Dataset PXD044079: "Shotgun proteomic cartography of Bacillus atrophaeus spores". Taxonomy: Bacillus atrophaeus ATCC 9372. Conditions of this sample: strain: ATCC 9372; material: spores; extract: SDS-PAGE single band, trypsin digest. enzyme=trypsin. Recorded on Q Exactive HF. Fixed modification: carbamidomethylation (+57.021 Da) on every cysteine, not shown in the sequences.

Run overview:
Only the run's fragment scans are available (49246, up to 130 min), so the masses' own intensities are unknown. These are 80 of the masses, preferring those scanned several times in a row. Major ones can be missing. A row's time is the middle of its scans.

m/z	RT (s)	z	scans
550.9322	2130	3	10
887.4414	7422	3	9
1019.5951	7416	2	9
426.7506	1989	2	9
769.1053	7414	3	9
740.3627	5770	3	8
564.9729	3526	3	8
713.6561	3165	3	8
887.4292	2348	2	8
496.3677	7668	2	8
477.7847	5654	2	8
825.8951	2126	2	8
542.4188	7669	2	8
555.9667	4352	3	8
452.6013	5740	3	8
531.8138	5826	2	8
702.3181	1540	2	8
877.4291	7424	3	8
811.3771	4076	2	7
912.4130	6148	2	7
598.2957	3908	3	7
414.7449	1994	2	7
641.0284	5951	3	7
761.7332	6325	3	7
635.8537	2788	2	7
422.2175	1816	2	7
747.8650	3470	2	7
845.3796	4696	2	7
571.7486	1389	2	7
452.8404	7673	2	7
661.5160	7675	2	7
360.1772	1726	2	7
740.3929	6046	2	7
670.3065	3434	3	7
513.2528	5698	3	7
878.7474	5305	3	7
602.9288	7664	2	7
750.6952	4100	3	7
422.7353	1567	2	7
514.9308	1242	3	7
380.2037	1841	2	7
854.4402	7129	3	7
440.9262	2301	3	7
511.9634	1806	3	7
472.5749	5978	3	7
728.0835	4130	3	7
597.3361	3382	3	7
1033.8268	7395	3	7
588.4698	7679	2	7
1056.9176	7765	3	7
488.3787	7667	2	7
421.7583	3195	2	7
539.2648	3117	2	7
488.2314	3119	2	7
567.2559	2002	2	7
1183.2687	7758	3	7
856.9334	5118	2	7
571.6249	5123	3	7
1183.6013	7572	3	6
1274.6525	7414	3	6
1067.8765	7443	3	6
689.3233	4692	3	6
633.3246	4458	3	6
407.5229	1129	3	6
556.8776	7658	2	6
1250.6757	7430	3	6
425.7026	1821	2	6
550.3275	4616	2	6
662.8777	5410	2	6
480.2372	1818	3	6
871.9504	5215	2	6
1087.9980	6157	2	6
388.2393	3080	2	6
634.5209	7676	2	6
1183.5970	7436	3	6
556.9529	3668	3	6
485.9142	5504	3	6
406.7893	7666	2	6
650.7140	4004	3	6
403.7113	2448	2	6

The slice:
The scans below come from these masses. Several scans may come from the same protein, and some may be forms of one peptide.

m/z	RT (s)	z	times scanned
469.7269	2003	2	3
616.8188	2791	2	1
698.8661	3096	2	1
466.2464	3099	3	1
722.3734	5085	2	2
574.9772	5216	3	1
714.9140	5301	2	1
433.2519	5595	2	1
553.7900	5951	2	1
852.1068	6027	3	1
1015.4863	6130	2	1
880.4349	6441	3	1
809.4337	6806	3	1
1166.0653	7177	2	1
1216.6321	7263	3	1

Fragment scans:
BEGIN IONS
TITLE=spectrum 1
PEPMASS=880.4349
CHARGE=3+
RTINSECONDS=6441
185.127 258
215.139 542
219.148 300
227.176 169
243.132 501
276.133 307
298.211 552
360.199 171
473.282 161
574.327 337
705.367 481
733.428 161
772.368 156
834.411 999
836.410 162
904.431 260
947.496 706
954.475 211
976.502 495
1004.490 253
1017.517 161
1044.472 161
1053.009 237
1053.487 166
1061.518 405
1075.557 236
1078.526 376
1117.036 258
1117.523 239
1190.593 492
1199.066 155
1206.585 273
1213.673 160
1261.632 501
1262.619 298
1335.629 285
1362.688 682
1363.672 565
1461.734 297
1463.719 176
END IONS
Best hit: ELFQNTVNTEKEQMIEMTLQGR
Confidence: 0.99
Next best: none
Protein: histidine kinase (BATR1942_09435, A0ABM5LY18)
Fragment annotation: {"215.139": "a2", "243.132": "b2", "276.133": "int(FQ)", "360.199": "y3", "473.282": "y4", "574.327": "y5", "705.367": "y6", "772.368": "b13-H2O²⁺", "834.411": "y7", "904.431": "y15²⁺", "947.496": "y8", "1004.490": "y17²⁺", "1053.009": "y18-NH3²⁺", "1061.518": "y18²⁺", "1078.526": "y9", "1117.036": "y19-NH3²⁺", "1199.066": "y20²⁺", "1206.585": "y10", "1335.629": "y11", "1463.719": "y12"}

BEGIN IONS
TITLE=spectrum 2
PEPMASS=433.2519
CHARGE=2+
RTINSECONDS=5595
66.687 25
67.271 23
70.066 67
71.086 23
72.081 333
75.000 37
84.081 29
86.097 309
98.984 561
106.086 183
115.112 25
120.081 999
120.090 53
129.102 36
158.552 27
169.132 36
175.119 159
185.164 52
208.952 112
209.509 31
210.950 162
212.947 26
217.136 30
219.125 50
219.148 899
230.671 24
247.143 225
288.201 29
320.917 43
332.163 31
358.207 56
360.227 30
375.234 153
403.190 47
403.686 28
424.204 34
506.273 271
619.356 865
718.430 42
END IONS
Best hit: FVLMSLR
Confidence: 0.99
Next best: none
Protein: beta-N-acetylhexosaminidase (BATR1942_19470, A0ABM5M3L6)
Fragment annotation: {"72.081": "immonium V", "86.097": "immonium L/I", "120.081": "immonium F", "175.119": "y1", "219.148": "a2", "247.143": "b2", "288.201": "y2", "332.163": "int(LMS)", "358.207": "y3-NH3", "360.227": "b3", "375.234": "y3", "506.273": "y4", "619.356": "y5", "718.430": "y6"}

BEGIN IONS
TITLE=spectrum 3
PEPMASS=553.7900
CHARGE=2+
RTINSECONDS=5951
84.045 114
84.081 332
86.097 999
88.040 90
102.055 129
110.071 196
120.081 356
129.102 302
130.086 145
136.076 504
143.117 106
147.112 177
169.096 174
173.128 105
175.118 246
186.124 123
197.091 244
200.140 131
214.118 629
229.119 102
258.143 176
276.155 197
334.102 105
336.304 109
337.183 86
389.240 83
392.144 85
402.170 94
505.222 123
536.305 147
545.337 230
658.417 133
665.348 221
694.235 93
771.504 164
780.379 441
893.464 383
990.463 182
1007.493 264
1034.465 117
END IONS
Best hit: VNLDEFLEK
Confidence: 0.99
Next best: none
Protein: histidine kinase (BATR1942_09435, A0ABM5LY18)
Fragment annotation: {"84.045": "immonium E-H2O", "84.081": "immonium K-NH3", "86.097": "immonium L/I", "88.040": "immonium D", "102.055": "immonium E", "120.081": "immonium F", "129.102": "y1-H2O", "130.086": "y1-NH3", "147.112": "y1", "186.124": "a2", "197.091": "b2-NH3", "214.118": "b2", "229.119": "int(LD)", "258.143": "y2-H2O", "276.155": "y2", "389.240": "y3", "392.144": "int(DEF)", "536.305": "y4", "665.348": "y5", "780.379": "y6", "893.464": "y7", "990.463": "y8-NH3", "1007.493": "y8"}

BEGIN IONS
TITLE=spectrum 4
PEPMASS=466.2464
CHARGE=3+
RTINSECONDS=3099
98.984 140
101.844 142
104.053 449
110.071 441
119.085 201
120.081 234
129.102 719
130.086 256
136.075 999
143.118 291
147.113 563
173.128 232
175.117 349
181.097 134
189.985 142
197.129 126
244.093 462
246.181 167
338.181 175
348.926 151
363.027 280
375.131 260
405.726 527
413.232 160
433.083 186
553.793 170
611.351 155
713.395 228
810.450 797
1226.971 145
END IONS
Best hit: MDQVLPSSHVGVK
Confidence: 0.90
Next best: none
Protein: Aspartate phosphatase response regulator (BATR1942_07265, A0ABN3ZCC1)
Fragment annotation: {"104.053": "immonium M", "110.071": "immonium H", "129.102": "y1-H2O", "130.086": "y1-NH3", "147.113": "y1", "246.181": "y2", "375.131": "b3", "405.726": "y8²⁺", "713.395": "y7", "810.450": "y8"}

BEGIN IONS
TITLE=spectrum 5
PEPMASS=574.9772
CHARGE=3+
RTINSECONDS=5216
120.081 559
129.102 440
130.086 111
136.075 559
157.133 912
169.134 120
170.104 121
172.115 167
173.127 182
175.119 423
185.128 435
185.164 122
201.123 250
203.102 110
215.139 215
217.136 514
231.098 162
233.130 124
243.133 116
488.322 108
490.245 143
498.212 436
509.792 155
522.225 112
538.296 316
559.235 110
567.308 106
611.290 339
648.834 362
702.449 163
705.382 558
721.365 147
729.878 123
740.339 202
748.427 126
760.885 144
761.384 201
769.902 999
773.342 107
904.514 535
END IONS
Best hit: ALEIYDRNPLYTVR
Confidence: 0.99
Next best: none
Protein: Aspartate phosphatase response regulator (BATR1942_07265, A0ABN3ZCC1)
Fragment annotation: {"136.075": "immonium Y", "157.133": "a2", "173.127": "int(TV-CO)", "175.119": "y1", "185.128": "b2", "201.123": "int(TV)", "215.139": "int(LE-CO)", "243.133": "int(LE)", "509.792": "y8²⁺", "538.296": "y4", "567.308": "y9²⁺", "648.834": "y10²⁺", "705.382": "y11²⁺", "748.427": "y6", "760.885": "y12-H2O²⁺", "761.384": "y12-NH3²⁺", "769.902": "y12²⁺"}

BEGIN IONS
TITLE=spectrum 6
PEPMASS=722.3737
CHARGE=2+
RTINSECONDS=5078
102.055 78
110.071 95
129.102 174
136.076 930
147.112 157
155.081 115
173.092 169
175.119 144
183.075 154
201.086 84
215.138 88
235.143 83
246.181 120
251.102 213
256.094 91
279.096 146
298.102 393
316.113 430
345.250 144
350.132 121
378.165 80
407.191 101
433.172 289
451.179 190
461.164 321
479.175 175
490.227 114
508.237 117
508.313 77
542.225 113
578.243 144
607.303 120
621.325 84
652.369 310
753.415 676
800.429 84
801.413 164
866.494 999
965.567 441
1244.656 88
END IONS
Best hit: EADYVITGSYVVK
Confidence: 0.99
Next best: none
Protein: beta-N-acetylhexosaminidase (BATR1942_19470, A0ABM5M3L6)
Fragment annotation: {"102.055": "a1", "129.102": "y1-H2O", "136.076": "immonium Y", "147.112": "y1", "173.092": "a2", "183.075": "b2-H2O", "201.086": "b2", "215.138": "int(IT)", "246.181": "y2", "251.102": "int(SY)", "279.096": "int(DY)", "298.102": "b3-H2O", "316.113": "b3", "345.250": "y3", "350.132": "int(ADY)", "378.165": "int(DYV)", "407.191": "int(GSYV)", "451.179": "a4", "461.164": "b4-H2O", "479.175": "b4", "508.313": "y4", "578.243": "b5", "652.369": "y6", "753.415": "y7", "866.494": "y8", "965.567": "y9"}

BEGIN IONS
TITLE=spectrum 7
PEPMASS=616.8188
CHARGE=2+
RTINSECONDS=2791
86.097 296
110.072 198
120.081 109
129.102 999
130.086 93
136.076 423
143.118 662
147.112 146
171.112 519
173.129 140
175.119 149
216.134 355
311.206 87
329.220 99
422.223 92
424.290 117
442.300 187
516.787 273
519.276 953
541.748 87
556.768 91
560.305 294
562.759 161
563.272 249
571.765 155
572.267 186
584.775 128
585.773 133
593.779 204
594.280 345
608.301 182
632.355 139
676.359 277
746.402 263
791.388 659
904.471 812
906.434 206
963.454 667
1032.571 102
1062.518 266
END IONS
Best hit: AVVGCNLPSTSK
Confidence: 0.99
Next best: none
Protein: Glycosyltransferase (BATR1942_15665, A0ABM5M1T8)
Fragment annotation: {"86.097": "immonium L/I", "129.102": "y1-H2O", "130.086": "y1-NH3", "143.118": "a2", "147.112": "y1", "171.112": "b2", "216.134": "y2-H2O", "422.223": "y4", "519.276": "y5", "608.301": "precursor-NH3²⁺", "632.355": "y6", "746.402": "y7", "906.434": "y8", "963.454": "y9", "1062.518": "y10"}
Likely interfering peptide: ISKLDLSETAR, 2+, precursor 616.85. Ions: y1 175.119, b3 329.220, b4 442.300, y5 563.272, y6 676.359, y7 791.388, y8 904.471, y9 1032.571

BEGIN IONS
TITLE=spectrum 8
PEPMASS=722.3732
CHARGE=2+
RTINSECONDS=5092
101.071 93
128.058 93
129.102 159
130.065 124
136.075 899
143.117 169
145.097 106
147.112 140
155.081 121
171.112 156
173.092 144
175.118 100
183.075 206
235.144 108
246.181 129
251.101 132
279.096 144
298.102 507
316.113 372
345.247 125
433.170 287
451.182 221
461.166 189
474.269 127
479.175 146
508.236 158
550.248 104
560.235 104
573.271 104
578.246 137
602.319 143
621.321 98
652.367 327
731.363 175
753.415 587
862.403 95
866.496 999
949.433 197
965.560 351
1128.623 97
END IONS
Same precursor as scan 6 and at about the same time. The peaks in common include scan 6's b5, y1, y2, y3, y6, y7, y8 and y9.
Best hit: EADYVITGSYVVK
Confidence: 0.99
Next best: none
Protein: beta-N-acetylhexosaminidase (BATR1942_19470, A0ABM5M3L6)
Fragment annotation: {"129.102": "y1-H2O", "136.075": "immonium Y", "147.112": "y1", "173.092": "a2", "183.075": "b2-H2O", "246.181": "y2", "251.101": "int(SY)", "279.096": "int(DY)", "298.102": "b3-H2O", "316.113": "b3", "345.247": "y3", "451.182": "a4", "461.166": "b4-H2O", "479.175": "b4", "550.248": "a5", "560.235": "b5-H2O", "578.246": "b5", "652.367": "y6", "753.415": "y7", "866.496": "y8", "965.560": "y9", "1128.623": "y10"}

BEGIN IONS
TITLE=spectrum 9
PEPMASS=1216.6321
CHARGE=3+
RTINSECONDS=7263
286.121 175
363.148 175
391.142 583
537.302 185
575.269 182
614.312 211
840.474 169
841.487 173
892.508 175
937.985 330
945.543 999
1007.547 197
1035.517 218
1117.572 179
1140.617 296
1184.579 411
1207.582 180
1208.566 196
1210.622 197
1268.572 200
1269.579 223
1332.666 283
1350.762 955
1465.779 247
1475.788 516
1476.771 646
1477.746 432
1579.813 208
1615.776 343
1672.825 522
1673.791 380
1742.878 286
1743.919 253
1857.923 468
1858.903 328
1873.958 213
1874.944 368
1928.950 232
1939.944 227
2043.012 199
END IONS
Best hit: LIEQTAAIKPDWTFLFVGPDATNGDPAFQELLK isolated at M+2
Confidence: 0.60
Next best: none
Protein: Glycosyltransferase (BATR1942_15665, A0ABM5M1T8), if the peptide is right
Fragment annotation: {"840.474": "b8", "937.985": "b16²⁺", "945.543": "y8", "1007.547": "b18-NH3²⁺", "1117.572": "y10", "1332.666": "y12", "1615.776": "y15", "1672.825": "y16", "1857.923": "b16-NH3"}

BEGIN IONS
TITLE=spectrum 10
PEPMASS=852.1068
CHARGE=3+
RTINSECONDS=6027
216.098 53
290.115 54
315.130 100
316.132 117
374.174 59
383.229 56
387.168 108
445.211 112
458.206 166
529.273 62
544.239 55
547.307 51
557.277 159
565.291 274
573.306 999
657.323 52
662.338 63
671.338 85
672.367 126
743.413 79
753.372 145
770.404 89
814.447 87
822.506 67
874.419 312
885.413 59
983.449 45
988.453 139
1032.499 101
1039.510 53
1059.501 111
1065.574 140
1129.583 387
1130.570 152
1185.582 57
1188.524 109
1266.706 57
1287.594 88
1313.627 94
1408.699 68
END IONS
Best hit: VLKPSSPLPEFAVEANPDDLSAEK isolated at M+1
Confidence: 0.90
Next best: none
Protein: Heme chaperone HemW (BATR1942_11060, A0ABN3ZDX4)
Fragment annotation: {"315.130": "int(EAN)", "445.211": "int(PEFA)", "547.307": "y5", "662.338": "y6", "753.372": "y14²⁺", "822.506": "b8", "874.419": "y8", "988.453": "y9", "1059.501": "y10", "1130.570": "b22-H2O²⁺", "1188.524": "y11", "1266.706": "b12", "1287.594": "y12"}

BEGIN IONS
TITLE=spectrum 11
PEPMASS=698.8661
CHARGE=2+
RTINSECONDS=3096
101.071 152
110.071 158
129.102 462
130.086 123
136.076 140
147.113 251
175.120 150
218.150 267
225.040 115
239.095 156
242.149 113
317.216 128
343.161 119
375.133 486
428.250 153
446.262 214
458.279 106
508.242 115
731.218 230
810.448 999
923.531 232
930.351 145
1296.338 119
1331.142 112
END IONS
Same neutral mass as scan 4, in a different charge state and at about the same time. The peaks in common include that scan's b3, y1 and y8.
Best hit: MDQVLPSSHVGVK
Confidence: 0.90
Next best: none
Protein: Aspartate phosphatase response regulator (BATR1942_07265, A0ABN3ZCC1)
Fragment annotation: {"101.071": "immonium Q", "110.071": "immonium H", "129.102": "y1-H2O", "130.086": "y1-NH3", "147.113": "y1", "343.161": "int(DQV)", "375.133": "b3", "810.448": "y8", "923.531": "y9"}

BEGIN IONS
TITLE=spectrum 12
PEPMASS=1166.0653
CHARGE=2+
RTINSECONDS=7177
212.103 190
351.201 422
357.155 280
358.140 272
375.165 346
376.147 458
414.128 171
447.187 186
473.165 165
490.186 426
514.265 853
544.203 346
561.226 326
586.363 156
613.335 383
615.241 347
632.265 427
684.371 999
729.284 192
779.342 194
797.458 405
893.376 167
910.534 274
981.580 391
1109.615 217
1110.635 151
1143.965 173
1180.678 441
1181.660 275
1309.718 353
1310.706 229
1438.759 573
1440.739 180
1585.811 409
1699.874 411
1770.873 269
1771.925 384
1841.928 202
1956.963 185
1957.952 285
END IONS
Best hit: NPYDAANFEEAQALIAVYGFK
Confidence: 0.99
Next best: none
Protein: beta-N-acetylhexosaminidase (BATR1942_19470, A0ABM5M3L6)
Fragment annotation: {"212.103": "b2", "351.201": "y3", "357.155": "b3-H2O", "358.140": "b3-NH3", "375.165": "b3", "376.147": "int(PYD)", "447.187": "int(PYDA)", "473.165": "b4-NH3", "490.186": "b4", "514.265": "y4", "544.203": "b5-NH3", "561.226": "b5", "613.335": "y5", "615.241": "b6-NH3", "632.265": "b6", "684.371": "y6", "729.284": "b7-NH3", "797.458": "y7", "893.376": "b8", "910.534": "y8", "981.580": "y9", "1109.615": "y10", "1180.678": "y11", "1309.718": "y12", "1438.759": "y13", "1585.811": "y14", "1699.874": "y15", "1770.873": "y16", "1841.928": "y17", "1956.963": "y18", "1957.952": "y18 iso1"}

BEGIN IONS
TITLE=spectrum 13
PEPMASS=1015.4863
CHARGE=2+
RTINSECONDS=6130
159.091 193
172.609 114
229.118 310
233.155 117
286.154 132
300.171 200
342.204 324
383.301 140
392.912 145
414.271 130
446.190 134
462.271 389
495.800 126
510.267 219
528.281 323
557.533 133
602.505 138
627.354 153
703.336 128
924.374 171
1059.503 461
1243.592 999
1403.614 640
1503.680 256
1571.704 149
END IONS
Best hit: EVIWVCPSPENQEPAFK
Confidence: 0.90
Next best: none
Protein: Glycosyltransferase (BATR1942_15665, A0ABM5M1T8)
Fragment annotation: {"159.091": "immonium W", "229.118": "b2", "286.154": "int(WV)", "300.171": "int(IW)", "342.204": "b3", "462.271": "y4", "510.267": "b4-H2O", "528.281": "b4", "627.354": "b5", "1059.503": "y9", "1243.592": "y11", "1403.614": "y12"}

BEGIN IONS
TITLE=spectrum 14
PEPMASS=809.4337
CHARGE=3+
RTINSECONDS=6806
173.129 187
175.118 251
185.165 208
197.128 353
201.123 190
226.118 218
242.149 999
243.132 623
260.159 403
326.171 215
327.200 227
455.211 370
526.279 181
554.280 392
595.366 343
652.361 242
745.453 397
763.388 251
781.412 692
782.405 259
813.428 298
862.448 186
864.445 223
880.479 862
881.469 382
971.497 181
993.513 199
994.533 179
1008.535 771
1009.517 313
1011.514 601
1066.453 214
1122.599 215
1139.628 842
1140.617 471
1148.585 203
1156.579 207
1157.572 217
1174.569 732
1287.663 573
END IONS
Best hit: IDKGTTFTFYIPTKPLDEVQI
Confidence: 0.90
Next best: none
Protein: histidine kinase (BATR1942_09435, A0ABM5LY18)
Fragment annotation: {"201.123": "a2", "242.149": "y2-H2O", "243.132": "y2-NH3", "260.159": "y2", "326.171": "int(PLD)", "327.200": "int(PTK)", "455.211": "int(PLDE)", "554.280": "int(PLDEV)", "652.361": "int(PTKPLD)", "763.388": "b7", "813.428": "y7", "864.445": "b8", "993.513": "b9-H2O", "1011.514": "b9", "1122.599": "y10-NH3", "1139.628": "y10", "1148.585": "y20-NH3²⁺", "1156.579": "b10-H2O", "1157.572": "b10-NH3", "1174.569": "b10", "1287.663": "b11"}

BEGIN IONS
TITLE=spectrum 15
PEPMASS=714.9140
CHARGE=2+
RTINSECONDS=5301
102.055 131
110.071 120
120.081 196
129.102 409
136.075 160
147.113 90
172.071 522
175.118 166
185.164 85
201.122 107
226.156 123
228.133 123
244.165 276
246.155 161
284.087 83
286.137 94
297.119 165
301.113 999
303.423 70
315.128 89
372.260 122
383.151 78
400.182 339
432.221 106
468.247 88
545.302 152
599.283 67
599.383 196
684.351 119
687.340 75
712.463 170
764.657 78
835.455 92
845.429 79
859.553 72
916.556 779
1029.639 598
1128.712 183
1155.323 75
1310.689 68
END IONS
Best hit: NGEVLGFIGGIKPK
Confidence: 0.99
Next best: none
Protein: Glycosyltransferase (BATR1942_15665, A0ABM5M1T8)
Fragment annotation: {"102.055": "immonium E", "120.081": "immonium F", "129.102": "y1-H2O", "147.113": "y1", "172.071": "b2", "226.156": "y2-H2O", "228.133": "int(IGG)", "244.165": "y2", "284.087": "b3-NH3", "286.137": "int(GEV)", "301.113": "b3", "372.260": "y3", "383.151": "b4-NH3", "400.182": "b4", "599.383": "y6", "712.463": "y7", "916.556": "y9", "1029.639": "y10", "1128.712": "y11"}

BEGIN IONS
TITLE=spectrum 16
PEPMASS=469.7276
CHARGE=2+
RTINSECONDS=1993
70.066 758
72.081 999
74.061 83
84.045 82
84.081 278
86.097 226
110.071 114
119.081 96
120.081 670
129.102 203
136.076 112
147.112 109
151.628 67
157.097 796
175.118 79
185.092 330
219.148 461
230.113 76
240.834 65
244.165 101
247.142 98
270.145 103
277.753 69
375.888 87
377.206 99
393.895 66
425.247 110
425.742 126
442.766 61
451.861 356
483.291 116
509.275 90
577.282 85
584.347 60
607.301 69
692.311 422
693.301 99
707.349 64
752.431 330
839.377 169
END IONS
Best hit: VFDAETEK
Confidence: 0.99
Next best: none
Protein: beta-N-acetylhexosaminidase (BATR1942_19470, A0ABM5M3L6)
Fragment annotation: {"72.081": "immonium V", "74.061": "immonium T", "84.045": "immonium E-H2O", "84.081": "immonium K-NH3", "120.081": "immonium F", "129.102": "y1-H2O", "147.112": "y1", "219.148": "a2", "247.142": "b2", "377.206": "y3", "577.282": "y5", "692.311": "y6", "839.377": "y7"}

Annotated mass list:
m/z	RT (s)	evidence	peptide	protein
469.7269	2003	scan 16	VFDAETEK	beta-N-acetylhexosaminidase (A0ABM5M3L6)
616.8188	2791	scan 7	AVVGCNLPSTSK	Glycosyltransferase (A0ABM5M1T8)
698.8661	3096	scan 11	MDQVLPSSHVGVK	Aspartate phosphatase response regulator (A0ABN3ZCC1)
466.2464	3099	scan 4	MDQVLPSSHVGVK	Aspartate phosphatase response regulator (A0ABN3ZCC1)
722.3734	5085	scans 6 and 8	EADYVITGSYVVK	beta-N-acetylhexosaminidase (A0ABM5M3L6)
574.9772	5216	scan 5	ALEIYDRNPLYTVR	Aspartate phosphatase response regulator (A0ABN3ZCC1)
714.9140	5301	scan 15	NGEVLGFIGGIKPK	Glycosyltransferase (A0ABM5M1T8)
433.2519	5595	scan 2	FVLMSLR	beta-N-acetylhexosaminidase (A0ABM5M3L6)
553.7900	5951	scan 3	VNLDEFLEK	histidine kinase (A0ABM5LY18)
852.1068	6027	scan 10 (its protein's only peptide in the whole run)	VLKPSSPLPEFAVEANPDDLSAEK isolated at M+1	Heme chaperone HemW (A0ABN3ZDX4) (rests on one peptide)
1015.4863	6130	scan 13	EVIWVCPSPENQEPAFK	Glycosyltransferase (A0ABM5M1T8)
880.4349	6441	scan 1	ELFQNTVNTEKEQMIEMTLQGR	histidine kinase (A0ABM5LY18)
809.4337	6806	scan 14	IDKGTTFTFYIPTKPLDEVQI	histidine kinase (A0ABM5LY18)
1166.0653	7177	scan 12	NPYDAANFEEAQALIAVYGFK	beta-N-acetylhexosaminidase (A0ABM5M3L6)
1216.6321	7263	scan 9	LIEQTAAIKPDWTFLFVGPDATNGDPAFQELLK isolated at M+2 (uncertain)	Glycosyltransferase (A0ABM5M1T8), if the peptide is right

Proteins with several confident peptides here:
- Scans 1, 3 and 14: 3 peptides of histidine kinase (BATR1942_09435, A0ABM5LY18). These scans cover residues 309-330, 440-448 and 575-595 of its 595 residues.
- Scans 2, 6, 8, 12 and 16: 4 peptides of beta-N-acetylhexosaminidase (BATR1942_19470, A0ABM5M3L6). These scans cover residues 495-502, 506-518 and 557-584 of its 642 residues.
- Scans 4, 5 and 11: 2 peptides of Aspartate phosphatase response regulator (BATR1942_07265, A0ABN3ZCC1). These scans cover residues 1-13 and 166-179 of its 377 residues.
- Scans 7, 13 and 15: 3 peptides of Glycosyltransferase (BATR1942_15665, A0ABM5M1T8). These scans cover residues 42-58, 221-234 and 323-334 of its 398 residues. Scan 9 may belong here too.